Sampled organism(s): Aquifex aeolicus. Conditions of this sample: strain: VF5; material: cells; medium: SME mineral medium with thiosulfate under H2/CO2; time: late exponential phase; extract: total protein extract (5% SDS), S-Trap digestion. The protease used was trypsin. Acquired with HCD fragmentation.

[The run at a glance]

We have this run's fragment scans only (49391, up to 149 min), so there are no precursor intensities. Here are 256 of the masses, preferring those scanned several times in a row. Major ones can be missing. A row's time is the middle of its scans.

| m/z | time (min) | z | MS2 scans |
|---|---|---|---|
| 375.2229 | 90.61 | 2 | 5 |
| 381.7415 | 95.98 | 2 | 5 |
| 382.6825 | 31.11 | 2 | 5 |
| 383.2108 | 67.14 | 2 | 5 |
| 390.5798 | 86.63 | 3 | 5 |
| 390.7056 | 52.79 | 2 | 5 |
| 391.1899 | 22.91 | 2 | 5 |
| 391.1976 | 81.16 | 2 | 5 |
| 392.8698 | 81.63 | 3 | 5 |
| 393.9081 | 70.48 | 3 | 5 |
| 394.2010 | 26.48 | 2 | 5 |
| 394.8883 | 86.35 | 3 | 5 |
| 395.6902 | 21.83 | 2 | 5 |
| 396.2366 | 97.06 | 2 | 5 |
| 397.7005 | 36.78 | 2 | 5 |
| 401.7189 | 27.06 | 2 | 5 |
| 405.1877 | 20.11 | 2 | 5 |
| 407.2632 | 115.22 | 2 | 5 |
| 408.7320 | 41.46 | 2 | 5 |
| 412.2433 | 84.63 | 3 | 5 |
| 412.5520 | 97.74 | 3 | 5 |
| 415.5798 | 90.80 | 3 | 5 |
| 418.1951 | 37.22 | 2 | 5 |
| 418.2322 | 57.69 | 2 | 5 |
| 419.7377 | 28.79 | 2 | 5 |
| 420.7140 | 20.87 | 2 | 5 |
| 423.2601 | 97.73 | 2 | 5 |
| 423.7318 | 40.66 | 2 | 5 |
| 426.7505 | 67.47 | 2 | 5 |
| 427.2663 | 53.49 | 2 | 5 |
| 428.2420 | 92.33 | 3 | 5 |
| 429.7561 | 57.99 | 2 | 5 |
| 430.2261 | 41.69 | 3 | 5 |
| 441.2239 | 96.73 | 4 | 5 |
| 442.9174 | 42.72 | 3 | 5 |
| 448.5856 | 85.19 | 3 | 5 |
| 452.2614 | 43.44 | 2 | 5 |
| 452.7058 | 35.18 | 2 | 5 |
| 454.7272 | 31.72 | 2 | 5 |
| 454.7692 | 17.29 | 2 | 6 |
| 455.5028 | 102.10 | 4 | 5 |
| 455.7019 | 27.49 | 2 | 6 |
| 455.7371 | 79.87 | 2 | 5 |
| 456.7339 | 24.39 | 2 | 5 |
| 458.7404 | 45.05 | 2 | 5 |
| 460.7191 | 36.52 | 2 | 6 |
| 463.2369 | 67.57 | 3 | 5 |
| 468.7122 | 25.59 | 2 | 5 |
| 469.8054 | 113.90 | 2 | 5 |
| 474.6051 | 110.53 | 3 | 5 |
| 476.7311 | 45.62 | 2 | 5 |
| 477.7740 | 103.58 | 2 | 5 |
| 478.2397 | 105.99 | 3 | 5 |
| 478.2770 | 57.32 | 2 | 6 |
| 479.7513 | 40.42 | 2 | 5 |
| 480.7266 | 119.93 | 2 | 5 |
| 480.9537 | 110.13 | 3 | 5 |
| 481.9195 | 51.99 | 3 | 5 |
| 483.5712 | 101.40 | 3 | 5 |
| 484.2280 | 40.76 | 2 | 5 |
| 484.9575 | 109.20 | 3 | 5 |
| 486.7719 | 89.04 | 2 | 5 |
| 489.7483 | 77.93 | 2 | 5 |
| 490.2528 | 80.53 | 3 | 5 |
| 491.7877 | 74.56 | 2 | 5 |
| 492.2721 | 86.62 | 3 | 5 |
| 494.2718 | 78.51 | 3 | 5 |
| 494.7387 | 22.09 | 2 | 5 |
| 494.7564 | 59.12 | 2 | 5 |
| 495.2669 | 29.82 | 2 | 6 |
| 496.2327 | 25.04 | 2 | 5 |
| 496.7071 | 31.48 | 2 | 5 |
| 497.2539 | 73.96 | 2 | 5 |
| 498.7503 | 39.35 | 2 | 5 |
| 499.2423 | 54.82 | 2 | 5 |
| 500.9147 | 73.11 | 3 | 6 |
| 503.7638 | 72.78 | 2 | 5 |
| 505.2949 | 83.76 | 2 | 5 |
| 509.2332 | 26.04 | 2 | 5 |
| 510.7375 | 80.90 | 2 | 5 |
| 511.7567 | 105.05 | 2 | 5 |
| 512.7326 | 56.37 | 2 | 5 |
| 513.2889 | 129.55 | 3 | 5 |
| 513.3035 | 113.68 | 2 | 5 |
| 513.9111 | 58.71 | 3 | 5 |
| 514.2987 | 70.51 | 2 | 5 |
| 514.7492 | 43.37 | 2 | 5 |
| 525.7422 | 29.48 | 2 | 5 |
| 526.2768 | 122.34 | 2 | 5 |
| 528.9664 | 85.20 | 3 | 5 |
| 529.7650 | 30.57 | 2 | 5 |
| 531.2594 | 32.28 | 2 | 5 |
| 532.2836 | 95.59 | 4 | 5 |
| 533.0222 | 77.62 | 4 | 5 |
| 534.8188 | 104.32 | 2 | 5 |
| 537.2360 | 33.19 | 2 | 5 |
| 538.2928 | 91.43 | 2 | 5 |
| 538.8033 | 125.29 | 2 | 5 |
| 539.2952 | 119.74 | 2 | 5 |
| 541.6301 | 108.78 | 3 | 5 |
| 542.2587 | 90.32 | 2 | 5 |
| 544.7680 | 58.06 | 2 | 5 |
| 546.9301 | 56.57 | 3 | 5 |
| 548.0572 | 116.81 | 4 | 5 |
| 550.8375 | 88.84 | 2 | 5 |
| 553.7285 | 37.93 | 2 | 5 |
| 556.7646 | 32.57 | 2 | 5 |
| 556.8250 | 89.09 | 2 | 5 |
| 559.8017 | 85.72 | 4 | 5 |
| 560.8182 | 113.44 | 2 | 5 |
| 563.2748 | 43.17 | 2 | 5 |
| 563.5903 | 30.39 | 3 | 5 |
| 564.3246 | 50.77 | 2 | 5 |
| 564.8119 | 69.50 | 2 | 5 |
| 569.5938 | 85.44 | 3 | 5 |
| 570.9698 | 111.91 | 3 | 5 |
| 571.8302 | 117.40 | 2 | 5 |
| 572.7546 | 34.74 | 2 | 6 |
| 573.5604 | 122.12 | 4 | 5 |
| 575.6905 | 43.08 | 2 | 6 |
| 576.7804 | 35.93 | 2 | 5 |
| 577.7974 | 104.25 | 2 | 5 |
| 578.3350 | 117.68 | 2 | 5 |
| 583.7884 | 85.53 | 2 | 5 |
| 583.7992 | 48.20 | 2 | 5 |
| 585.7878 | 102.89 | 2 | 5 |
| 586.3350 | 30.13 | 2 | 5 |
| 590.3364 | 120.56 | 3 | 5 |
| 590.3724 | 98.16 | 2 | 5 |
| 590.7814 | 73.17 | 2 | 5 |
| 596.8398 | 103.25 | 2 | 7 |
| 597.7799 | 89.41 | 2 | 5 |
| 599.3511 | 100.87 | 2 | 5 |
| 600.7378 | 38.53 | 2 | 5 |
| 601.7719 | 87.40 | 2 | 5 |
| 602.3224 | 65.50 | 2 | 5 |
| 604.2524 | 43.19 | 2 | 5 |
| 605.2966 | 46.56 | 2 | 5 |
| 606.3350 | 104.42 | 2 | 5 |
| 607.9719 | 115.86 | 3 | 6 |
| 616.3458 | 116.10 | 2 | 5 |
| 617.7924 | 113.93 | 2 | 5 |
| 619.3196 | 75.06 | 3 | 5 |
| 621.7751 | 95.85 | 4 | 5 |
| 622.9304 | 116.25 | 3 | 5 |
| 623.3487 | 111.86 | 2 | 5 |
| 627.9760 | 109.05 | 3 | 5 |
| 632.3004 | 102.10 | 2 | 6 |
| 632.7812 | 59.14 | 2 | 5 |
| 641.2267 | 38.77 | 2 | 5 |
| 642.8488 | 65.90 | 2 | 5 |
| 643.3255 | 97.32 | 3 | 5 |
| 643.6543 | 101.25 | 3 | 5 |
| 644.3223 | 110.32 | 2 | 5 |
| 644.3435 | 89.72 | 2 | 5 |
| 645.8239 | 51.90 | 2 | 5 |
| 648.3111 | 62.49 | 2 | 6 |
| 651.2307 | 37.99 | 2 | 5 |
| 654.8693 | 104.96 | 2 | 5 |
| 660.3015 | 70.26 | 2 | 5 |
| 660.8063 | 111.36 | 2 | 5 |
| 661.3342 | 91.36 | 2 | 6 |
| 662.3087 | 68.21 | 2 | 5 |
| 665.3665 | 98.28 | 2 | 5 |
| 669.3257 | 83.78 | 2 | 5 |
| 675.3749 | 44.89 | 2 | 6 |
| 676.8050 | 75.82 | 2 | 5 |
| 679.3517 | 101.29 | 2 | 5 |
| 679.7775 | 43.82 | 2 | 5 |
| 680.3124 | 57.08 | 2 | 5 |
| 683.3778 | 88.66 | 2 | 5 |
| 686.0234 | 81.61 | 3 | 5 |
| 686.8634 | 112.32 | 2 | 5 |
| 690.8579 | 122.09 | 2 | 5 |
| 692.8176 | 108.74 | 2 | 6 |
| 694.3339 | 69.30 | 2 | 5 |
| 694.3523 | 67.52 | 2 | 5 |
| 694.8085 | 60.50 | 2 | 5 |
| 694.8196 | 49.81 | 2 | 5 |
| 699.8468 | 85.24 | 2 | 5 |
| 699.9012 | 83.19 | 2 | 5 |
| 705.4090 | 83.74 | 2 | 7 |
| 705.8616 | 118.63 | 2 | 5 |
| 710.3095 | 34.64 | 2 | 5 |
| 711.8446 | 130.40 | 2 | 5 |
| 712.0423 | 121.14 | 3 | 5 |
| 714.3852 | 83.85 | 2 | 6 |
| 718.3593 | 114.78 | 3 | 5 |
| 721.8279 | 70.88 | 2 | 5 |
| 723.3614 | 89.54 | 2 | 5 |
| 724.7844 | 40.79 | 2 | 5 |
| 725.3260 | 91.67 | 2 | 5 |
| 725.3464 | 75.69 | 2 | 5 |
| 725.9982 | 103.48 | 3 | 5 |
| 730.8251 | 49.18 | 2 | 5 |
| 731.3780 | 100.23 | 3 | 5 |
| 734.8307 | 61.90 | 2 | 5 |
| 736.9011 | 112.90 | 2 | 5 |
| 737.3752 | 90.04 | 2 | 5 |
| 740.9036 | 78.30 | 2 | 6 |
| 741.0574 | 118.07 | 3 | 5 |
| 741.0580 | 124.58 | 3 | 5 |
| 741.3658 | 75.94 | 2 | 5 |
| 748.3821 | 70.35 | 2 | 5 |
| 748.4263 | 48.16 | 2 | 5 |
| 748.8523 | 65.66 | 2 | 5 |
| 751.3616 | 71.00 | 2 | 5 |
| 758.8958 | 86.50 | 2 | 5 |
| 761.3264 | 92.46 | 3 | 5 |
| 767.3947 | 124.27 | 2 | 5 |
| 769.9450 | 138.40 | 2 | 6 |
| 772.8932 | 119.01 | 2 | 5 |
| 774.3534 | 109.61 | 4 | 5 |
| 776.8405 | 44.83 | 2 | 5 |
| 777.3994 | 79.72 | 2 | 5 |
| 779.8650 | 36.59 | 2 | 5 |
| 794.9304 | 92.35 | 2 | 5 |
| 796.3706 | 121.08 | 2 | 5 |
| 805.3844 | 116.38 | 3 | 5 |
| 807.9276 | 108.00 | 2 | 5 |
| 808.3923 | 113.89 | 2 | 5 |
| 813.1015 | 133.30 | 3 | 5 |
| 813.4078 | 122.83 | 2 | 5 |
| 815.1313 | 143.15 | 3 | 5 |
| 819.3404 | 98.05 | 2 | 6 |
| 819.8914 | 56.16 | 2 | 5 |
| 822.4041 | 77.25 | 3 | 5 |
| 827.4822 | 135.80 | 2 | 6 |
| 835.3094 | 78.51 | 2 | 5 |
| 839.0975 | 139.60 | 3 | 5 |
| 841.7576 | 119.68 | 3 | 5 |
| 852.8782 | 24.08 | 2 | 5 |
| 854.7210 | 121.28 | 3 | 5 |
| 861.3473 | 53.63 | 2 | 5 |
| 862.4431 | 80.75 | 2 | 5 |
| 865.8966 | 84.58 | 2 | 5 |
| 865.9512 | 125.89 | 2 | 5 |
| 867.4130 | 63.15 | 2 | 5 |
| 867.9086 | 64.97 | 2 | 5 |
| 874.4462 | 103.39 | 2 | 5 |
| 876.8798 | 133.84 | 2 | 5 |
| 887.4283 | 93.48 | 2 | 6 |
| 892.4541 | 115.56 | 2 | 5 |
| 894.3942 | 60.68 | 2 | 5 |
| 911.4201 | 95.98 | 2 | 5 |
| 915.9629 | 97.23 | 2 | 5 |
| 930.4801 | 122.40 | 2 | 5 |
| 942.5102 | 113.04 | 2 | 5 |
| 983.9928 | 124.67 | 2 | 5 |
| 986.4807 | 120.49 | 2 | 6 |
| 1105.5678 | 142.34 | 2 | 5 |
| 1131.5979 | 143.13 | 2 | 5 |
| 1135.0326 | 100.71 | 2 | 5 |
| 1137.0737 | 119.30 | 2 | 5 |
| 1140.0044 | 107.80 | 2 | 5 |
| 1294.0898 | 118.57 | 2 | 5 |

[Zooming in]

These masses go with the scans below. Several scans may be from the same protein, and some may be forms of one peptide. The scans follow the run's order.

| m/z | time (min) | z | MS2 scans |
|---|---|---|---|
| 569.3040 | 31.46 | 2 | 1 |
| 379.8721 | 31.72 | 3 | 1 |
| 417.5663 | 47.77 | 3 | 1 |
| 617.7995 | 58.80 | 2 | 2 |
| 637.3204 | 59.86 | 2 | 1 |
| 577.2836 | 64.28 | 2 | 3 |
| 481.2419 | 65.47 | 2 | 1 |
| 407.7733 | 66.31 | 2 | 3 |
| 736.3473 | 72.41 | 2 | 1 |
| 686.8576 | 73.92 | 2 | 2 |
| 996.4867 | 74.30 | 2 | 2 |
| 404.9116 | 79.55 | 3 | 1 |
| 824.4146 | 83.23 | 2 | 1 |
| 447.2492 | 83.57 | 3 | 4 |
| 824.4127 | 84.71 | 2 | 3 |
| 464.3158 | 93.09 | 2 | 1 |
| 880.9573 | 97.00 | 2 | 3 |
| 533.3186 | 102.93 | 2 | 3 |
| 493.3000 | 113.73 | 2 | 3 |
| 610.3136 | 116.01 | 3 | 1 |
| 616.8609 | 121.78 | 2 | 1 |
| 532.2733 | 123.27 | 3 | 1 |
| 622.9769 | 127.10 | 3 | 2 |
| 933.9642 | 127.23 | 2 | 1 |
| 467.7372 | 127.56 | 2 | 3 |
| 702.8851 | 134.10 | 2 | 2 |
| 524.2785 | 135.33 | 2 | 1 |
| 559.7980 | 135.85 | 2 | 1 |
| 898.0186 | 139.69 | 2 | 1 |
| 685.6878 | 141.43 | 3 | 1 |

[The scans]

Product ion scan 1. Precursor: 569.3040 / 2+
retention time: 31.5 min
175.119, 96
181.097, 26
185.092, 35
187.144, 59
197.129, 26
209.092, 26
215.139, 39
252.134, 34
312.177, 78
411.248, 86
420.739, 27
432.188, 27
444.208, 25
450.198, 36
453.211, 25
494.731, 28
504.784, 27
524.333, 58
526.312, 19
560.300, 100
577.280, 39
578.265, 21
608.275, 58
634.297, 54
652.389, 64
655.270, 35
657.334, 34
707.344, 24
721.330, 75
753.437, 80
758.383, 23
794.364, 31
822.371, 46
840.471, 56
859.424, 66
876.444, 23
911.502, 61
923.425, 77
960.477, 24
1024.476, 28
Explained peaks:
| m/z | ion |
|---|---|
| 175.119 | y1 |
| 312.177 | y2 |
| 411.248 | y3 |
| 524.333 | y4 |
| 652.389 | y5 |
| 753.437 | y6 |
| 840.471 | y7 |
| 420.739 | y7++ |
| 911.502 | y8 |
| 504.784 | y9++ |
| 209.092 | b2-H2O |
| 560.300 | prec-H2O++ |
Call: EPASTQIVHR (99%)
Protein: Adenylosuccinate lyase (purB, O66856)

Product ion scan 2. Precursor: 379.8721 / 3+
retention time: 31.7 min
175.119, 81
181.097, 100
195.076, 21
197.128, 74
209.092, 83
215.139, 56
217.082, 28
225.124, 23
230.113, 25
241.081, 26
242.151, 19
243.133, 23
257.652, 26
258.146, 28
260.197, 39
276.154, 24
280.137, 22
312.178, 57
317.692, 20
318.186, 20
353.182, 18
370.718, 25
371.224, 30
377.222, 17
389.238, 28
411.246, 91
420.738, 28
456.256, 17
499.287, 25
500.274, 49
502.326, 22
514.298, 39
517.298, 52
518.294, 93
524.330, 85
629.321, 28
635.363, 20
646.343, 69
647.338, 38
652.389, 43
Same neutral mass as scan 1, at another charge and at about the same time. Shared peaks include scan 1's y1, y2, y3, y4, y5 and y7++.
Explained peaks:
| m/z | ion |
|---|---|
| 175.119 | y1 |
| 312.178 | y2 |
| 411.246 | y3 |
| 524.330 | y4 |
| 652.389 | y5 |
| 377.222 | y6++ |
| 420.738 | y7++ |
| 456.256 | y8++ |
| 635.363 | y5-NH3 |
| 318.186 | y5-NH3++ |
| 209.092 | b2-H2O |
Call: EPASTQIVHR (99%)
Protein: Adenylosuccinate lyase (purB, O66856)

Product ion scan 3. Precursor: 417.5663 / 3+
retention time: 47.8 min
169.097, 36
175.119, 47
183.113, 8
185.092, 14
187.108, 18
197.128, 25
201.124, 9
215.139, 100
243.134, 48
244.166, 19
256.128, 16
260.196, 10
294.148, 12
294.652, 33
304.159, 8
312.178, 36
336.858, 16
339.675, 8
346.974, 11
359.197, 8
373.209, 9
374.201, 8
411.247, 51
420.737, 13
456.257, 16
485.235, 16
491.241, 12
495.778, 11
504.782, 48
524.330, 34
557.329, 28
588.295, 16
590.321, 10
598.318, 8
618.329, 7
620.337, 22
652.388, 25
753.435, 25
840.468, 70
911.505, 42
Against scan 2, this peptide measures about 113.08 Da heavier. Recurring here: that scan's y1, y2, y3, y4, y5, y7++ and y8++.
Explained peaks:
| m/z | ion |
|---|---|
| 175.119 | y1 |
| 312.178 | y2 |
| 411.247 | y3 |
| 524.330 | y4 |
| 652.388 | y5 |
| 753.435 | y6 |
| 840.468 | y7 |
| 420.737 | y7++ |
| 911.505 | y8 |
| 456.257 | y8++ |
| 504.782 | y9++ |
| 336.858 | y9+++ |
| 243.134 | b2 |
| 495.778 | y9-H2O++ |
| 215.139 | a2 |
| 169.097 | int PA |
| 256.128 | int PAS |
| 485.235 | int PASTQ |
| 598.318 | int PASTQI |
Call: IEPASTQIVHR (99%)
Protein: Adenylosuccinate lyase (purB, O66856)

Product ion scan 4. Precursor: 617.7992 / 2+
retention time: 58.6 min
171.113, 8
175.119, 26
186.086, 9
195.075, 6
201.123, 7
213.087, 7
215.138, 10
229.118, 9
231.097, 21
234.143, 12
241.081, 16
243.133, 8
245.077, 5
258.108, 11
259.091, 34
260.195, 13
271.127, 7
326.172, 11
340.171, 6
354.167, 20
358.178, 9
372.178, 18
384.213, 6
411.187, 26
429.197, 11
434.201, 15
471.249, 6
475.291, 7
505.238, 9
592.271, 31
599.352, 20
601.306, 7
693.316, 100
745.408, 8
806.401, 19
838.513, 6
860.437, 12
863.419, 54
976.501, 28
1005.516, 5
Explained peaks:
| m/z | ion |
|---|---|
| 434.201 | y4 |
| 505.238 | y5 |
| 592.271 | y6 |
| 693.316 | y7 |
| 806.401 | y8 |
| 863.419 | y9 |
| 976.501 | y10 |
| 259.091 | b2 |
| 372.178 | b3 |
| 429.197 | b4 |
| 241.081 | b2-H2O |
| 354.167 | b3-H2O |
| 411.187 | b4-H2O |
| 231.097 | a2 |
| 171.113 | int LG |
| 215.138 | int IT |
| 243.133 | int EL |
Call: EELGITSAGSRD (99%)
Protein: Uncharacterized protein (aq_1740, O67626)

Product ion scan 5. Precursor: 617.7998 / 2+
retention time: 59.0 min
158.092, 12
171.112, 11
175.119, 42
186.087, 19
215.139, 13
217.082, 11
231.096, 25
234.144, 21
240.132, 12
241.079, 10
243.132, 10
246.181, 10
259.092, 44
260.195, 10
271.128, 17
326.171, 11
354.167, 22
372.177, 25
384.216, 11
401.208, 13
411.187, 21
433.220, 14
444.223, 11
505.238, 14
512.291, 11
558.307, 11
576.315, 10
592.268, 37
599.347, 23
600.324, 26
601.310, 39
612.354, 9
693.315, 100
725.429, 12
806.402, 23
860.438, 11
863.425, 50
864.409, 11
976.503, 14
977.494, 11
The same precursor as scan 4 and at about the same time. Recurring here: scan 4's b2, b3, y5, y6, y7, y8, y9 and y10.
Explained peaks:
| m/z | ion |
|---|---|
| 505.238 | y5 |
| 592.268 | y6 |
| 693.315 | y7 |
| 806.402 | y8 |
| 863.425 | y9 |
| 976.503 | y10 |
| 259.092 | b2 |
| 372.177 | b3 |
| 241.079 | b2-H2O |
| 354.167 | b3-H2O |
| 411.187 | b4-H2O |
| 231.096 | a2 |
| 171.112 | int LG |
| 215.139 | int IT |
| 243.132 | int EL |
Call: EELGITSAGSRD (99%)
Protein: Uncharacterized protein (aq_1740, O67626)

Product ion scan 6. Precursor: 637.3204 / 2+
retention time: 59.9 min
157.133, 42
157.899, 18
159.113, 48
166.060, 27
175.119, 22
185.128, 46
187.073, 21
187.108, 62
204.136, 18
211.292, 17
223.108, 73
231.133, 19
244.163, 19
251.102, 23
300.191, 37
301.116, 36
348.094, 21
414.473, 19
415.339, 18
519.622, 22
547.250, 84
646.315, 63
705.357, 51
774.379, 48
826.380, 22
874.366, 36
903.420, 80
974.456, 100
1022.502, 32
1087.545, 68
Explained peaks:
| m/z | ion |
|---|---|
| 175.119 | y1 |
| 547.250 | y5 |
| 646.315 | y6 |
| 774.379 | y7 |
| 903.420 | y8 |
| 974.456 | y9 |
| 1087.545 | y10 |
| 187.108 | b2 |
| 300.191 | b3 |
| 159.113 | a2 |
| 157.133 | int IA-CO |
| 185.128 | int IA |
| 187.073 | int GE |
Call: SVIAEQVGEEGR (99%)
Protein: Adenylosuccinate lyase (purB, O66856)

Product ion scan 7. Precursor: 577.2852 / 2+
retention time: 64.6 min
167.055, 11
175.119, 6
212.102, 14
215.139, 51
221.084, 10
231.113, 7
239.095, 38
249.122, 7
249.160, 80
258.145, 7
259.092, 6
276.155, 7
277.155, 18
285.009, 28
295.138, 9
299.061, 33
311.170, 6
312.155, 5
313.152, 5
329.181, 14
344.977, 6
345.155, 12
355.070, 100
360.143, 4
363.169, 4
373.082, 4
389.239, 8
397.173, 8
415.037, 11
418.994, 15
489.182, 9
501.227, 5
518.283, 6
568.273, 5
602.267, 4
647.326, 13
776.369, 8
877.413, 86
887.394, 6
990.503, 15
Explained peaks:
| m/z | ion |
|---|---|
| 276.155 | y2 |
| 389.239 | y3 |
| 518.283 | y4 |
| 647.326 | y5 |
| 776.369 | y6 |
| 877.413 | y7 |
| 990.503 | y8 |
| 277.155 | b2 |
| 258.145 | y2-H2O |
| 249.160 | a2 |
| 360.143 | int TEE |
| 489.182 | int TEEE |
Call: YLTEEEIEK (99%)
Protein: Adenylosuccinate lyase (purB, O66856)

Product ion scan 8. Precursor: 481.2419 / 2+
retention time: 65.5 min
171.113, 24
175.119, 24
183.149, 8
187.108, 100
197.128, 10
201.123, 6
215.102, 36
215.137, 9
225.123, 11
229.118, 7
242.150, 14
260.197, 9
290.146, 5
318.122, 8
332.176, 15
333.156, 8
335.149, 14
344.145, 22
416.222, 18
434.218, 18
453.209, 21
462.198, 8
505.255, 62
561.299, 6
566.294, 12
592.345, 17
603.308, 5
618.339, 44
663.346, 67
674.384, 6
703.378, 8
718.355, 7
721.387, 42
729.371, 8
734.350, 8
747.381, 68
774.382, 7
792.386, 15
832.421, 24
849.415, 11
Explained peaks:
| m/z | ion |
|---|---|
| 175.119 | y1 |
| 335.149 | y2 |
| 434.218 | y3 |
| 505.255 | y4 |
| 618.339 | y5 |
| 747.381 | y6 |
| 215.102 | b2 |
| 344.145 | b3 |
| 318.122 | y2-NH3 |
| 729.371 | y6-H2O |
| 187.108 | a2 |
| 171.113 | int AV |
| 201.123 | int VE-CO |
| 229.118 | int VE |
Call: DVEIAVC[Carbamidomethyl]R (99%)
Protein: Adenylosuccinate lyase (purB, O66856)

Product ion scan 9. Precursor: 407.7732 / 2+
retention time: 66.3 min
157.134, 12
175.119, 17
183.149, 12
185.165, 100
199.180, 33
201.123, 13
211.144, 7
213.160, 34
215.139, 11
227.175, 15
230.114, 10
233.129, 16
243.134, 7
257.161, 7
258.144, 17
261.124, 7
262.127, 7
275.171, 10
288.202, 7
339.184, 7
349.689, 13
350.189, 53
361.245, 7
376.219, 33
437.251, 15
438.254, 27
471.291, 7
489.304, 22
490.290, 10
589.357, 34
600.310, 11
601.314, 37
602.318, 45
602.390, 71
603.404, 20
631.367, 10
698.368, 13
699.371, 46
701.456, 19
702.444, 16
Explained peaks:
| m/z | ion |
|---|---|
| 275.171 | y2 |
| 376.219 | y3 |
| 489.304 | y4 |
| 602.390 | y5 |
| 701.456 | y6 |
| 213.160 | b2 |
| 257.161 | y2-H2O |
| 258.144 | y2-NH3 |
| 471.291 | y4-H2O |
| 185.165 | a2 |
Call: LVLLTQK (99%)
Protein: Adenylosuccinate lyase (purB, O66856)

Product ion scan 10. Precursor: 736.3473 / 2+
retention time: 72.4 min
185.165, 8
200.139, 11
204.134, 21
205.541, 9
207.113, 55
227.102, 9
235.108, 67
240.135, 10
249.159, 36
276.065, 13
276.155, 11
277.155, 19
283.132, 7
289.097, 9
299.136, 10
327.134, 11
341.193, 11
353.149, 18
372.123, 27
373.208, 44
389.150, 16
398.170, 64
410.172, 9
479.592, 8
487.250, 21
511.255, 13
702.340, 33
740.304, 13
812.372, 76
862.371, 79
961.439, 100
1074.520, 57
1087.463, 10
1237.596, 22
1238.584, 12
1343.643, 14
Explained peaks:
| m/z | ion |
|---|---|
| 276.155 | y2 |
| 373.208 | y3 |
| 487.250 | y4 |
| 702.340 | y6 |
| 862.371 | y7 |
| 961.439 | y8 |
| 1074.520 | y9 |
| 1237.596 | y10 |
| 235.108 | b2 |
| 398.170 | b3 |
| 511.255 | b4 |
| 207.113 | a2 |
| 227.102 | int PE |
| 249.159 | int YI-CO |
| 277.155 | int YI |
| 299.136 | int YY-CO |
| 327.134 | int YY |
Call: AYYIVC[Carbamidomethyl]SQNPEK (99%)
Protein: Uncharacterized protein (aq_1740, O67626)

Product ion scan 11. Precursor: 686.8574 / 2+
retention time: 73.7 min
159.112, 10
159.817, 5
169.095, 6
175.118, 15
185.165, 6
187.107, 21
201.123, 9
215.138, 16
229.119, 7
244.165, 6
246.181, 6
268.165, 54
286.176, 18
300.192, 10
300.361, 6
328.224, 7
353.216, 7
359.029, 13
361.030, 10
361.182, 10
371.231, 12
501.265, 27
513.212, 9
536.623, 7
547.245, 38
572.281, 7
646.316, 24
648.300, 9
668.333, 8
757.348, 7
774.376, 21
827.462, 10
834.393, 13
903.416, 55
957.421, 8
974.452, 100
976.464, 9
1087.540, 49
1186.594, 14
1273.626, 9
Relative to scan 6, this peptide measures about 99.07 Da heavier. The peaks in common include that scan's y1, y5, y6, y7, y8, y9 and y10. Shifted by that mass: scan 6's b2 to 286.176 (b3 here).
Explained peaks:
| m/z | ion |
|---|---|
| 175.118 | y1 |
| 361.182 | y3 |
| 547.245 | y5 |
| 646.316 | y6 |
| 774.376 | y7 |
| 903.416 | y8 |
| 974.452 | y9 |
| 1087.540 | y10 |
| 1186.594 | y11 |
| 1273.626 | y12 |
| 187.107 | b2 |
| 286.176 | b3 |
| 757.348 | y7-NH3 |
| 957.421 | y9-NH3 |
| 169.095 | b2-H2O |
| 268.165 | b3-H2O |
| 159.112 | a2 |
| 300.192 | int SVI |
| 371.231 | int SVIA |
Call: VSVIAEQVGEEGR (99%)
Protein: Adenylosuccinate lyase (purB, O66856)

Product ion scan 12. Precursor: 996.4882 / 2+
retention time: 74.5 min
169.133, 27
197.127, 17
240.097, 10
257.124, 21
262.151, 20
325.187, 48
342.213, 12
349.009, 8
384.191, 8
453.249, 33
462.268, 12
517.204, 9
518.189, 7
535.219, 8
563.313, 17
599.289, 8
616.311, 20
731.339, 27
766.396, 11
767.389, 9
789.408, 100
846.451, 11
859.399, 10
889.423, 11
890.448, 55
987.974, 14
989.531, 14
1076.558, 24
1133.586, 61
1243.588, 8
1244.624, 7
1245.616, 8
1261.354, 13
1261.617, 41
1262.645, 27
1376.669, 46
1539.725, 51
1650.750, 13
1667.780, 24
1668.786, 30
Explained peaks: no ion series assigned
Call: not identified

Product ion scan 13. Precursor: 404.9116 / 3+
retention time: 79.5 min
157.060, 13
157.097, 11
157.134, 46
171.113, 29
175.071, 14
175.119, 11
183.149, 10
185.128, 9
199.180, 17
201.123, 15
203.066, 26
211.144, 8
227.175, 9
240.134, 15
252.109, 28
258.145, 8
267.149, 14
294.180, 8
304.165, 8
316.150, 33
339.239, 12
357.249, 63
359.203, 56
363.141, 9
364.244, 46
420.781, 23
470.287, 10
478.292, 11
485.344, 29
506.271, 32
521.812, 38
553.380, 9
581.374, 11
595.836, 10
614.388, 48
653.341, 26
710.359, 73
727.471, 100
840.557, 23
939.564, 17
Explained peaks: no ion series assigned
Call: no peptide assigned
Some peaks fit a peptide that may have been co-isolated: VGFFPSR, charge 2, m/z 405.22; its peaks: b2 157.097, y1 175.119, b3 304.165, y3 359.203, y4 506.271, y5 653.341, y6 710.359

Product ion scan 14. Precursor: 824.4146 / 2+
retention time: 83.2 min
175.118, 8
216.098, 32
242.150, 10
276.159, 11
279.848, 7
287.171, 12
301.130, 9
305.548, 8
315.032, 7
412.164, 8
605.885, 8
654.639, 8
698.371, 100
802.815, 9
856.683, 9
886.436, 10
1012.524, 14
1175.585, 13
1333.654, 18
Explained peaks:
| m/z | ion |
|---|---|
| 276.159 | y2 |
| 698.371 | y6 |
| 1012.524 | y9 |
| 1175.585 | y10 |
| 1333.654 | y12 |
| 216.098 | b3 |
Call: SGAVGTYSNIPPEVEK (90%)
Protein: Adenylosuccinate lyase (purB, O66856)

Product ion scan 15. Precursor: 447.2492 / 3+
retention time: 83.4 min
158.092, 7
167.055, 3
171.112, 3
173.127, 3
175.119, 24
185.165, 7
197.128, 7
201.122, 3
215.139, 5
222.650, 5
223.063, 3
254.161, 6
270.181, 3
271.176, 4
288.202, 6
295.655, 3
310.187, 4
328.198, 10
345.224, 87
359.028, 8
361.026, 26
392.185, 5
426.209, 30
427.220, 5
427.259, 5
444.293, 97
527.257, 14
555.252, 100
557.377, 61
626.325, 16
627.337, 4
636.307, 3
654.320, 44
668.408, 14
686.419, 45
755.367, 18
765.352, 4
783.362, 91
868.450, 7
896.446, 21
Explained peaks: no ion series assigned
Call: unassigned

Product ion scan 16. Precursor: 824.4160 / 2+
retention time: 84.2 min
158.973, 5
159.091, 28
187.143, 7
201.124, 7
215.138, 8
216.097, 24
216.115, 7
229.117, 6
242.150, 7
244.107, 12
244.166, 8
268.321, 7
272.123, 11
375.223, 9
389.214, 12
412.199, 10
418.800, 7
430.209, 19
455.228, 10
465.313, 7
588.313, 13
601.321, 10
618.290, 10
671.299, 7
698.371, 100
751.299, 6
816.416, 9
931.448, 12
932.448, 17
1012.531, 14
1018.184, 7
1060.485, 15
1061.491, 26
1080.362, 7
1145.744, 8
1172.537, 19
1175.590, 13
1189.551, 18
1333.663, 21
The same precursor as scan 14. Recurring here: scan 14's b3, y6, y9, y10 and y12.
Explained peaks:
| m/z | ion |
|---|---|
| 375.223 | y3 |
| 601.321 | y5 |
| 698.371 | y6 |
| 1012.531 | y9 |
| 1175.590 | y10 |
| 1333.663 | y12 |
| 216.097 | b3 |
| 455.228 | b6-H2O |
| 618.290 | b7-H2O |
| 932.448 | b10-H2O |
| 201.124 | int EV-CO |
| 229.117 | int EV |
Call: SGAVGTYSNIPPEVEK (90%)
Protein: Adenylosuccinate lyase (purB, O66856)

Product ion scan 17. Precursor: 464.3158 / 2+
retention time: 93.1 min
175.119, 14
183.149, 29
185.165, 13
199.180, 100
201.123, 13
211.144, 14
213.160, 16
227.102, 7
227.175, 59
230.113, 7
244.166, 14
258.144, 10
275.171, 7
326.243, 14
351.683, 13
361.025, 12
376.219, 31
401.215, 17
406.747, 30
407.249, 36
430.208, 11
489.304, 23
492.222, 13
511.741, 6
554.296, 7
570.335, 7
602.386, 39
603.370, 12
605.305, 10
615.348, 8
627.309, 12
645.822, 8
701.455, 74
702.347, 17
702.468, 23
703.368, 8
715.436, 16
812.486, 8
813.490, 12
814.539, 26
Against scan 9, the neutral mass is about 113.09 Da heavier. Recurring here: that scan's y2, y3, y4, y5 and y6. Moved by the same mass: that scan's b2 to 326.243 (b3 here).
Explained peaks:
| m/z | ion |
|---|---|
| 275.171 | y2 |
| 376.219 | y3 |
| 489.304 | y4 |
| 602.386 | y5 |
| 701.455 | y6 |
| 814.539 | y7 |
| 227.175 | b2 |
| 326.243 | b3 |
| 258.144 | y2-NH3 |
| 199.180 | a2 |
| 185.165 | int LV-CO |
| 213.160 | int LV |
| 230.113 | int TQ |
Call: ILVLLTQK (99%)
Protein: Adenylosuccinate lyase (purB, O66856)

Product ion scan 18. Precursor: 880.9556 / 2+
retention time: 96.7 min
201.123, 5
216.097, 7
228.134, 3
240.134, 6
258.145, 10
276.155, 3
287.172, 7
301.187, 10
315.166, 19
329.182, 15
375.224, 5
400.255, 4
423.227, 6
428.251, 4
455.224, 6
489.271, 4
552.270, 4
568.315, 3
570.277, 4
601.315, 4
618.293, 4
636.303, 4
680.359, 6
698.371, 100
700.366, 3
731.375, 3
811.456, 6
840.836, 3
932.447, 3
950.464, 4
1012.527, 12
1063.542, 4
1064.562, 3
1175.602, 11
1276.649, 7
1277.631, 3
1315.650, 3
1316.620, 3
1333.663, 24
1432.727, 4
Relative to scan 16, this peptide measures about 113.08 Da heavier. The peaks in common include that scan's y3, y5, y6, y9, y10 and y12. Shifted by that mass: that scan's b3 to 329.182 (b4 here).
Explained peaks:
| m/z | ion |
|---|---|
| 276.155 | y2 |
| 375.224 | y3 |
| 601.315 | y5 |
| 698.371 | y6 |
| 811.456 | y7 |
| 1012.527 | y9 |
| 1175.602 | y10 |
| 1276.649 | y11 |
| 1333.663 | y12 |
| 1432.727 | y13 |
| 201.123 | b2 |
| 258.145 | b3 |
| 329.182 | b4 |
| 428.251 | b5 |
| 950.464 | b10 |
| 1063.542 | b11 |
| 680.359 | y6-H2O |
| 1315.650 | y12-H2O |
| 240.134 | b3-H2O |
| 568.315 | b7-H2O |
| 731.375 | b8-H2O |
| 932.447 | b10-H2O |
| 301.187 | a4 |
| 400.255 | a5 |
| 216.097 | int SGA |
| 228.134 | int NI |
| 315.166 | int SNI |
| 423.227 | int PPEV |
| 552.270 | int PPEVE |
Call: ISGAVGTYSNIPPEVEK (99%)
Protein: Adenylosuccinate lyase (purB, O66856)

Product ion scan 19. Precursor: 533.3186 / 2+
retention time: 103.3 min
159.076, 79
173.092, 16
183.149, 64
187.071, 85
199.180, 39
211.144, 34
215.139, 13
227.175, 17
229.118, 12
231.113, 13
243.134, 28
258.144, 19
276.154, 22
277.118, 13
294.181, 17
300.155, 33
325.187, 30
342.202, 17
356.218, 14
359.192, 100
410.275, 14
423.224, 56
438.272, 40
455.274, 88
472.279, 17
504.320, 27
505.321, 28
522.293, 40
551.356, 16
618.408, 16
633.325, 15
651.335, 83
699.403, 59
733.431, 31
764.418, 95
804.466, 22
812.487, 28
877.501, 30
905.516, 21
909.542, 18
Explained peaks:
| m/z | ion |
|---|---|
| 359.192 | y3 |
| 472.279 | y4 |
| 699.403 | y6 |
| 812.487 | y7 |
| 909.542 | y8 |
| 455.274 | y8++ |
| 325.187 | int PLN |
| 438.272 | int PLNI |
| 551.356 | int PLNII |
Call: GVPLNIIPDK (99%)
Protein: Uncharacterized protein (aq_1740, O67626)
Apparently also in the isolation window: GEIIEVFEK, charge 2, m/z 532.29; its peaks: b2 187.071, y2 276.154, b3 300.155, y3 423.224, y4 522.293, y5 651.335, y6 764.418, y7 877.501

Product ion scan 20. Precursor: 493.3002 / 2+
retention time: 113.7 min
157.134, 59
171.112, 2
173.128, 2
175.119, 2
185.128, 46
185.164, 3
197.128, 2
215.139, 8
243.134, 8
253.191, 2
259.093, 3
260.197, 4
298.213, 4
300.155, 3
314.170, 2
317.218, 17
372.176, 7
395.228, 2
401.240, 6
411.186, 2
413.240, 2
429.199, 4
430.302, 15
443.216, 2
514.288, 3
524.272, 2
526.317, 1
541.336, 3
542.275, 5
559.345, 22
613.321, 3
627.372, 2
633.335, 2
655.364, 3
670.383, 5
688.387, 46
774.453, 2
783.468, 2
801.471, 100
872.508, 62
Explained peaks:
| m/z | ion |
|---|---|
| 260.197 | y2 |
| 317.218 | y3 |
| 430.302 | y4 |
| 559.345 | y5 |
| 688.387 | y6 |
| 801.471 | y7 |
| 401.240 | y7++ |
| 872.508 | y8 |
| 185.128 | b2 |
| 298.213 | b3 |
| 541.336 | y5-H2O |
| 670.383 | y6-H2O |
| 783.468 | y7-H2O |
| 157.134 | a2 |
| 171.112 | int LG |
| 215.139 | int LE-CO |
| 243.134 | int LE |
| 259.093 | int EE |
| 300.155 | int ELG |
| 314.170 | int ALE |
| 372.176 | int LEE |
| 413.240 | int ELGL |
| 429.199 | int EELG |
| 443.216 | int ALEE |
Call: LALEELGLK (99%)
Protein: Adenylosuccinate lyase (purB, O66856)

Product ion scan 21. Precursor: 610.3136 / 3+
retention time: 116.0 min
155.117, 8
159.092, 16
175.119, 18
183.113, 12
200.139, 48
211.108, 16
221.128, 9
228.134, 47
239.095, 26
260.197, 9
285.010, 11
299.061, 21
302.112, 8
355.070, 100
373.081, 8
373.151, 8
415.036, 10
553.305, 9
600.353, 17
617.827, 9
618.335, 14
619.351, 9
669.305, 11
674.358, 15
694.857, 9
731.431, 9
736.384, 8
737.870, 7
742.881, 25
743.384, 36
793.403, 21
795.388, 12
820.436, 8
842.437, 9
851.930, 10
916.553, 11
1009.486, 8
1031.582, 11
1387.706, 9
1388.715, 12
Explained peaks:
| m/z | ion |
|---|---|
| 260.197 | y2 |
| 674.358 | y5 |
| 1387.706 | y11 |
| 742.881 | y12++ |
| 228.134 | b2 |
| 211.108 | b2-NH3 |
| 200.139 | a2 |
| 743.384 | y12++ iso1 |
| 1388.715 | y11 iso1 |
Call: NLNPPTC[Carbamidomethyl]ELLNYHLK as its M+3 isotope (45%) / NLN[Deamidated]PPTC[Carbamidomethyl]ELLNYHLK as its M+2 isotope (25%)
Protein: Uncharacterized protein (aq_1740, O67626), if the peptide is right

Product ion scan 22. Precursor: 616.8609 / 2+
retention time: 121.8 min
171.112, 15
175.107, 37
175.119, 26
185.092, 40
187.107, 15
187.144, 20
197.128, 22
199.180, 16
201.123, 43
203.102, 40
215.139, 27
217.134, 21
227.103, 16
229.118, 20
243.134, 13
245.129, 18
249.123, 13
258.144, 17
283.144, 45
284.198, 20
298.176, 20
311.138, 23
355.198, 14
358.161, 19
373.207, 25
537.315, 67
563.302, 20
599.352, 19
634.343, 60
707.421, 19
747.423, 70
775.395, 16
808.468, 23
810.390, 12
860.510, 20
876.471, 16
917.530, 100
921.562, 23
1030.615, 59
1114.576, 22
Explained peaks:
| m/z | ion |
|---|---|
| 563.302 | y5 |
| 634.343 | y6 |
| 747.423 | y7 |
| 860.510 | y8 |
| 917.530 | y9 |
| 1030.615 | y10 |
| 203.102 | b2 |
| 373.207 | b4 |
| 258.144 | y2-H2O |
| 185.092 | b2-H2O |
| 298.176 | b3-H2O |
| 355.198 | b4-H2O |
| 175.107 | a2 |
| 171.112 | int LG |
| 187.144 | int TL-CO |
| 197.128 | int TL-H2O |
| 201.123 | int SL |
| 215.139 | int TL |
| 243.134 | int LE |
| 284.198 | int LGL |
Call: TTLGLIASSLEK (99%)
Protein: Adenylosuccinate lyase (purB, O66856)

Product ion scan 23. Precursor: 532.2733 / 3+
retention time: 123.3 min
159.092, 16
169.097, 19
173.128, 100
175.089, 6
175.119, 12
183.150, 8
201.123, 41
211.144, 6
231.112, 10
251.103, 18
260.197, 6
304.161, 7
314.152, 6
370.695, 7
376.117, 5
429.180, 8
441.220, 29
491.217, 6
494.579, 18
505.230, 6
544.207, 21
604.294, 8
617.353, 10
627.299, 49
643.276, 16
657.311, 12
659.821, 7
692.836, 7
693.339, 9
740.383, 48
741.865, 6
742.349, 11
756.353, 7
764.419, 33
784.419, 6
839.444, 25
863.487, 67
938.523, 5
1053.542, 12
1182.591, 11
Explained peaks:
| m/z | ion |
|---|---|
| 175.119 | y1 |
| 304.161 | y2 |
| 441.220 | y3 |
| 627.299 | y4 |
| 314.152 | y4++ |
| 740.383 | y5 |
| 370.695 | y5++ |
| 839.444 | y6 |
| 938.523 | y7 |
| 1053.542 | y8 |
| 1182.591 | y9 |
| 657.311 | y10++ |
| 692.836 | y11++ |
| 494.579 | y12+++ |
| 211.144 | b2 |
| 756.353 | b7 |
| 183.150 | a2 |
| 376.117 | int MED |
| 429.180 | int PAME |
| 544.207 | int PAMED |
| 643.276 | int PAMEDV |
| 159.092 | imm W |
| 693.339 | y11++ iso1 |
Call: IPAMEDVVLWHER (99%)
Protein: Adenylosuccinate lyase (purB, O66856)

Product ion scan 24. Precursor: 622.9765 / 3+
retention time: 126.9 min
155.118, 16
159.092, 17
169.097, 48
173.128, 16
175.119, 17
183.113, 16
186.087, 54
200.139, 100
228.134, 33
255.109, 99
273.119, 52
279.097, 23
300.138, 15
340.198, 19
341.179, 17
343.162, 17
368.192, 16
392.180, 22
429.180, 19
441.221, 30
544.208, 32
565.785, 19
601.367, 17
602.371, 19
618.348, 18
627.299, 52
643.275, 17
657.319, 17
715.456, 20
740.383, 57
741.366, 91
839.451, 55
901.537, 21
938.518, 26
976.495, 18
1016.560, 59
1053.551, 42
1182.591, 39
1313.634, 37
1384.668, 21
Relative to scan 23, this peptide measures about 272.11 Da heavier. Shared peaks include scan 23's y3, y4, y5, y6, y7, y8, y9 and y10++.
Explained peaks:
| m/z | ion |
|---|---|
| 175.119 | y1 |
| 441.221 | y3 |
| 627.299 | y4 |
| 740.383 | y5 |
| 839.451 | y6 |
| 938.518 | y7 |
| 1053.551 | y8 |
| 1182.591 | y9 |
| 1313.634 | y10 |
| 657.319 | y10++ |
| 1384.668 | y11 |
| 741.366 | y12++ |
| 186.087 | b2 |
| 273.119 | b3 |
| 255.109 | b3-H2O |
| 368.192 | b4-H2O |
| 169.097 | int PA |
| 300.138 | int PAM |
| 429.180 | int PAME |
| 544.208 | int PAMED |
| 643.275 | int PAMEDV |
| 159.092 | imm W |
Call: ANSIPAMEDVVLWHER (99%)
Protein: Adenylosuccinate lyase (purB, O66856)

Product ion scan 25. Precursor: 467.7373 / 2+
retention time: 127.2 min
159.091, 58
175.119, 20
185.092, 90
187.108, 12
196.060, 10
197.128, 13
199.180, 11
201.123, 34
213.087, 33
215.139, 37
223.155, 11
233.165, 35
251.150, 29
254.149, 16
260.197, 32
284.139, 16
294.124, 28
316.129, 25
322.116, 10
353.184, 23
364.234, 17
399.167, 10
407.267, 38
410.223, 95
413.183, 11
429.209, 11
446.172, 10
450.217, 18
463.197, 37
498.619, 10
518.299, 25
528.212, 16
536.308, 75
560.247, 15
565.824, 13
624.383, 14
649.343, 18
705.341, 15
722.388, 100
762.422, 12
Explained peaks:
| m/z | ion |
|---|---|
| 260.197 | y2 |
| 407.267 | y3 |
| 536.308 | y4 |
| 722.388 | y5 |
| 410.223 | y6++ |
| 213.087 | b2 |
| 399.167 | b3 |
| 528.212 | b4 |
| 518.299 | y4-H2O |
| 353.184 | y5-NH3++ |
| 185.092 | a2 |
| 284.139 | int PW |
| 316.129 | int WE |
| 413.183 | int PWE |
| 463.197 | int WEF |
| 560.247 | int PWEF |
| 159.091 | imm W |
Call: DPWEFLK (98%)
Protein: Adenylosuccinate lyase (purB, O66856)

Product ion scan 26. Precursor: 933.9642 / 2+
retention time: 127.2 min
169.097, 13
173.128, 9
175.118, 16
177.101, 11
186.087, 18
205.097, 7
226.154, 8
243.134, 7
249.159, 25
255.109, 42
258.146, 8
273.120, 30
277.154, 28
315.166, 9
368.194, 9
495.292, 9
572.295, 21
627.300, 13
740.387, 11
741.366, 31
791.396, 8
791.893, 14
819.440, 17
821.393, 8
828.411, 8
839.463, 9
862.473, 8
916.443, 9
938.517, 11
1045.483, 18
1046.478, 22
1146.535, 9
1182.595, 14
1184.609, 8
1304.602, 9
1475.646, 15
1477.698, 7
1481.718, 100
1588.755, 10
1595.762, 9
Same neutral mass as scan 24, at another charge and at about the same time. The peaks in common include that scan's b3, y1, y4, y5, y6, y7, y9 and y12++.
Explained peaks:
| m/z | ion |
|---|---|
| 175.118 | y1 |
| 627.300 | y4 |
| 740.387 | y5 |
| 839.463 | y6 |
| 938.517 | y7 |
| 1182.595 | y9 |
| 1481.718 | y12 |
| 741.366 | y12++ |
| 186.087 | b2 |
| 273.120 | b3 |
| 255.109 | b3-H2O |
| 368.194 | b4-H2O |
| 169.097 | int PA |
| 315.166 | int NSI |
Call: ANSIPAMEDVVLWHER (99%)
Protein: Adenylosuccinate lyase (purB, O66856)

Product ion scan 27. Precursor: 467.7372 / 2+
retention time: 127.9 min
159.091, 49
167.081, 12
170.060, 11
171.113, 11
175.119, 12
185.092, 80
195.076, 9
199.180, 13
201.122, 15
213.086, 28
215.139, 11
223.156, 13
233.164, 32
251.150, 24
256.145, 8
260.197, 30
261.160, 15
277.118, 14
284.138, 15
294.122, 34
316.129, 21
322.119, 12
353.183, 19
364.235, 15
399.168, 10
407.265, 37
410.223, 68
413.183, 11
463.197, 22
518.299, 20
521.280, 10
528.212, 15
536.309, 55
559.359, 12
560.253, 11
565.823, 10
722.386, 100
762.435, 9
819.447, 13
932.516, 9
Same precursor as scan 25. Shared peaks include that scan's b2, b3, b4, y2, y3, y4, y5 and y6++.
Explained peaks:
| m/z | ion |
|---|---|
| 260.197 | y2 |
| 407.265 | y3 |
| 536.309 | y4 |
| 722.386 | y5 |
| 819.447 | y6 |
| 410.223 | y6++ |
| 213.086 | b2 |
| 399.168 | b3 |
| 528.212 | b4 |
| 518.299 | y4-H2O |
| 353.183 | y5-NH3++ |
| 195.076 | b2-H2O |
| 185.092 | a2 |
| 233.164 | int FL-CO |
| 256.145 | int PW-CO |
| 261.160 | int FL |
| 277.118 | int EF |
| 284.138 | int PW |
| 316.129 | int WE |
| 413.183 | int PWE |
| 463.197 | int WEF |
| 560.253 | int PWEF |
| 159.091 | imm W |
Call: DPWEFLK (98%)
Protein: Adenylosuccinate lyase (purB, O66856)

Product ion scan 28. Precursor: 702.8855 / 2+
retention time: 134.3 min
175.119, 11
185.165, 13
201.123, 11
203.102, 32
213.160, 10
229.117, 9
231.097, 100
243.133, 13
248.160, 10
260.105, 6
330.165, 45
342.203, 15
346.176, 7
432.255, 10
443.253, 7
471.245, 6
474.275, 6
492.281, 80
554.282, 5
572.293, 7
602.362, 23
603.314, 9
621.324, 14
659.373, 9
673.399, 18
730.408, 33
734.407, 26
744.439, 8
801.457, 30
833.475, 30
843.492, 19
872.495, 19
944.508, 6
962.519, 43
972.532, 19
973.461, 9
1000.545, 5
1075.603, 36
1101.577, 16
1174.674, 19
Explained peaks:
| m/z | ion |
|---|---|
| 248.160 | y2 |
| 492.281 | y4 |
| 621.324 | y5 |
| 734.407 | y6 |
| 833.475 | y7 |
| 962.519 | y8 |
| 1075.603 | y9 |
| 1174.674 | y10 |
| 231.097 | b2 |
| 330.165 | b3 |
| 443.253 | b4 |
| 572.293 | b5 |
| 474.275 | y4-H2O |
| 603.314 | y5-H2O |
| 944.508 | y8-H2O |
| 554.282 | b5-H2O |
| 203.102 | a2 |
| 185.165 | int VL-CO |
| 201.123 | int EV-CO |
| 213.160 | int VL |
| 229.117 | int EV |
| 243.133 | int LE |
| 342.203 | int EVL |
| 346.176 | int PFT |
| 471.245 | int EVLE |
Call: TEVLEVLEPFTK (99%)
Protein: Adenylosuccinate lyase (purB, O66856)

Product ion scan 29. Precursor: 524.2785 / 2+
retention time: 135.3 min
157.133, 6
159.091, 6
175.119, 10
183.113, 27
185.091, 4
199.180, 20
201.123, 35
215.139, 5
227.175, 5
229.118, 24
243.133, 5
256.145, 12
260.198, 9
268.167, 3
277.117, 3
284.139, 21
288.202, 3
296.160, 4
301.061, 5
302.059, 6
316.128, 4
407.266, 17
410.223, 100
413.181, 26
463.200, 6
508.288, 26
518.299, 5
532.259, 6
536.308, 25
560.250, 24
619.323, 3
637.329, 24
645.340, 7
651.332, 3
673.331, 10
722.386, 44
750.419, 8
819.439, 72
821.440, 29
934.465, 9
Relative to scan 25, the neutral mass is about 113.08 Da heavier. The peaks in common include scan 25's y2, y3, y4, y5 and y6++.
Explained peaks:
| m/z | ion |
|---|---|
| 260.198 | y2 |
| 407.266 | y3 |
| 536.308 | y4 |
| 722.386 | y5 |
| 819.439 | y6 |
| 410.223 | y6++ |
| 934.465 | y7 |
| 229.118 | b2 |
| 518.299 | y4-H2O |
| 201.123 | a2 |
| 256.145 | int PW-CO |
| 277.117 | int EF |
| 284.139 | int PW |
| 316.128 | int WE |
| 413.181 | int PWE |
| 463.200 | int WEF |
| 560.250 | int PWEF |
| 673.331 | int PWEFL |
| 159.091 | imm W |
Call: LDPWEFLK (99%)
Protein: Adenylosuccinate lyase (purB, O66856)

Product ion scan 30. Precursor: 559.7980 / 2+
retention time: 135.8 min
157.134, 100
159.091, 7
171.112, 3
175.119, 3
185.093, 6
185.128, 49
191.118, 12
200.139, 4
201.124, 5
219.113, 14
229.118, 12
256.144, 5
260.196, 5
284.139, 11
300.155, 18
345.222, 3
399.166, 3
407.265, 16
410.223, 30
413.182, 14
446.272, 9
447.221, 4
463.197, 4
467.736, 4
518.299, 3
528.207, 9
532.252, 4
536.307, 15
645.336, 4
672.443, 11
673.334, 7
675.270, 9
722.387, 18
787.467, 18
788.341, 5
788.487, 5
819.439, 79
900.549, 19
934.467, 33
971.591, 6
Relative to scan 29, this peptide measures about 71.04 Da heavier. Shared peaks include that scan's y2, y3, y4, y5, y6, y6++ and y7. Moved by the same mass: scan 29's b2 to 300.155 (b3 here).
Explained peaks:
| m/z | ion |
|---|---|
| 260.196 | y2 |
| 407.265 | y3 |
| 536.307 | y4 |
| 722.387 | y5 |
| 819.439 | y6 |
| 410.223 | y6++ |
| 934.467 | y7 |
| 467.736 | y7++ |
| 185.128 | b2 |
| 300.155 | b3 |
| 518.299 | y4-H2O |
| 157.134 | a2 |
| 201.124 | int LD-CO |
| 229.118 | int LD |
| 256.144 | int PW-CO |
| 284.139 | int PW |
| 399.166 | int DPW |
| 413.182 | int PWE |
| 463.197 | int WEF |
| 528.207 | int DPWE |
| 673.334 | int PWEFL |
| 159.091 | imm W |
Call: ALDPWEFLK (99%)
Protein: Adenylosuccinate lyase (purB, O66856)
Apparently also in the isolation window: FALDLLTGIR, charge 2, m/z 559.83; its peaks: y1 175.119, b2 219.113, y3 345.222, y4 446.272, b4 447.221, y6 672.443, y7 787.467, y8 900.549, y9 971.591

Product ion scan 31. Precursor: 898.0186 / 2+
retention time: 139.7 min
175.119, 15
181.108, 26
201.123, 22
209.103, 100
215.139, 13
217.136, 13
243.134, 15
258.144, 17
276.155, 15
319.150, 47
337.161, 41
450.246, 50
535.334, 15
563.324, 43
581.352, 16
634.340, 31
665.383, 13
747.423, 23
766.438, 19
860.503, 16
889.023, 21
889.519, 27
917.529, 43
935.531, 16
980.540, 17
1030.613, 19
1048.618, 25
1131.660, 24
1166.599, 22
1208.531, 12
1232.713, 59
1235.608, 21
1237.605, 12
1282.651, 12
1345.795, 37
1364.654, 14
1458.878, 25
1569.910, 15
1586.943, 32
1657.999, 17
Relative to scan 22, this peptide measures about 562.32 Da heavier. The peaks in common include scan 22's y6, y7, y8, y9 and y10. Shifted by that mass: that scan's b4 to 935.531 (b9 here).
Explained peaks:
| m/z | ion |
|---|---|
| 276.155 | y2 |
| 634.340 | y6 |
| 747.423 | y7 |
| 860.503 | y8 |
| 917.529 | y9 |
| 1030.613 | y10 |
| 1131.660 | y11 |
| 1345.795 | y13 |
| 1458.878 | y14 |
| 1586.943 | y15 |
| 209.103 | b2 |
| 337.161 | b3 |
| 450.246 | b4 |
| 563.324 | b5 |
| 935.531 | b9 |
| 1048.618 | b10 |
| 581.352 | b11++ |
| 258.144 | y2-H2O |
| 1569.910 | y15-NH3 |
| 319.150 | b3-H2O |
| 181.108 | a2 |
| 535.334 | a5 |
| 201.123 | int SL |
| 215.139 | int LT |
| 243.134 | int LE |
Call: HAQLLTTLGLIASSLEK (99%)
Protein: Adenylosuccinate lyase (purB, O66856)

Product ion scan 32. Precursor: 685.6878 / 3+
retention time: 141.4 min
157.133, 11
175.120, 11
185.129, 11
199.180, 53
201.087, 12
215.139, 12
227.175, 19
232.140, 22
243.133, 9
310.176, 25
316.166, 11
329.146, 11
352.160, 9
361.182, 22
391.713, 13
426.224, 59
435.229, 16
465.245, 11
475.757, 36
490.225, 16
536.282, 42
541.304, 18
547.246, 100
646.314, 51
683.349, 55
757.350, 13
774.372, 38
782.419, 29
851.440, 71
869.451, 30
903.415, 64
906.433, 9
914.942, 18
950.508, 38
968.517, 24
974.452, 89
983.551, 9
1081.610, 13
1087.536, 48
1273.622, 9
Compared with scan 11, this peptide measures about 682.34 Da heavier. Recurring here: scan 11's y1, y3, y5, y6, y7, y8, y9 and y10. Moved by the same mass: that scan's b2 to 869.451 (b8 here), b3 to 968.517 (b9 here).
Explained peaks:
| m/z | ion |
|---|---|
| 175.120 | y1 |
| 232.140 | y2 |
| 361.182 | y3 |
| 490.225 | y4 |
| 547.246 | y5 |
| 646.314 | y6 |
| 774.372 | y7 |
| 903.415 | y8 |
| 974.452 | y9 |
| 1087.536 | y10 |
| 352.160 | b3 |
| 465.245 | b4 |
| 536.282 | b5 |
| 683.349 | b6 |
| 782.419 | b7 |
| 391.713 | b7++ |
| 869.451 | b8 |
| 435.229 | b8++ |
| 968.517 | b9 |
| 1081.610 | b10 |
| 541.304 | b10++ |
| 757.350 | y7-NH3 |
| 851.440 | b8-H2O |
| 426.224 | b8-H2O++ |
| 950.508 | b9-H2O |
| 475.757 | b9-H2O++ |
| 157.133 | int LA-CO |
| 185.129 | int LA |
| 201.087 | int AE |
| 329.146 | int AEQ |
Call: HDVLAFVSVIAEQVGEEGR (99%)
Protein: Adenylosuccinate lyase (purB, O66856)

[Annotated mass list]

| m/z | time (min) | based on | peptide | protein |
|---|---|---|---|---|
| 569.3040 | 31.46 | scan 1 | EPASTQIVHR | purB |
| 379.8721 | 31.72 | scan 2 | EPASTQIVHR | purB |
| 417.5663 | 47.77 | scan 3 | IEPASTQIVHR | purB |
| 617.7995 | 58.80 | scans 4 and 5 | EELGITSAGSRD | Uncharacterized protein (O67626) |
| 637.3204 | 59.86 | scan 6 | SVIAEQVGEEGR | purB |
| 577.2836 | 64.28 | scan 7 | YLTEEEIEK | purB |
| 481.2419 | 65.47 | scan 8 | DVEIAVC[Carbamidomethyl]R | purB |
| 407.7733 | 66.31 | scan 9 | LVLLTQK | purB |
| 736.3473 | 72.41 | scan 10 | AYYIVC[Carbamidomethyl]SQNPEK | Uncharacterized protein (O67626) |
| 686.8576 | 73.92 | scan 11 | VSVIAEQVGEEGR | purB |
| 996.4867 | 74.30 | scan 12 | not assigned | - |
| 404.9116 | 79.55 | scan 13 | not assigned | - |
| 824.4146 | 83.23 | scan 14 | SGAVGTYSNIPPEVEK | purB |
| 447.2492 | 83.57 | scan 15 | not assigned | - |
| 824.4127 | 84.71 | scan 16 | SGAVGTYSNIPPEVEK | purB |
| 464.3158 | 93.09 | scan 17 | ILVLLTQK | purB |
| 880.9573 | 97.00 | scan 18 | ISGAVGTYSNIPPEVEK | purB |
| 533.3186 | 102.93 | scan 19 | GVPLNIIPDK | Uncharacterized protein (O67626) |
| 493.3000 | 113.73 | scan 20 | LALEELGLK | purB |
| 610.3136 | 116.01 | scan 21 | NLNPPTC[Carbamidomethyl]ELLNYHLK as its M+3 isotope (only a guess) | Uncharacterized protein (O67626), if the peptide is right |
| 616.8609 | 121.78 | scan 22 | TTLGLIASSLEK | purB |
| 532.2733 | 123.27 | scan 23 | IPAMEDVVLWHER | purB |
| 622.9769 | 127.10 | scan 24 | ANSIPAMEDVVLWHER | purB |
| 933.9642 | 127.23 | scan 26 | ANSIPAMEDVVLWHER | purB |
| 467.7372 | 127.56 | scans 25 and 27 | DPWEFLK | purB |
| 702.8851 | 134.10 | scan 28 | TEVLEVLEPFTK | purB |
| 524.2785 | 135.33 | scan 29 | LDPWEFLK | purB |
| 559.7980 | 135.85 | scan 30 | ALDPWEFLK | purB |
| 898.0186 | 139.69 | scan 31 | HAQLLTTLGLIASSLEK | purB |
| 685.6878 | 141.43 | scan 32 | HDVLAFVSVIAEQVGEEGR | purB |

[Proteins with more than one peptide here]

- Scans 1, 2, 3, 6, 7, 8, 9, 11, 14, 16, 17, 18, 20, 22, 23, 24, 25, 26, 27, 28, 29, 30, 31 and 32: 20 peptides of Adenylosuccinate lyase (purB, O66856). These scans cover residues 25-32, 71-89, 183-219, 222-238, 249-260, 289-304, 360-367 and 405-422 of its 437 residues.
- Scans 4, 5, 10 and 19: 3 peptides of Uncharacterized protein (aq_1740, O67626). These scans cover residues 91-102, 139-148 and 161-172 of its 172 residues. Scan 21 may belong here too.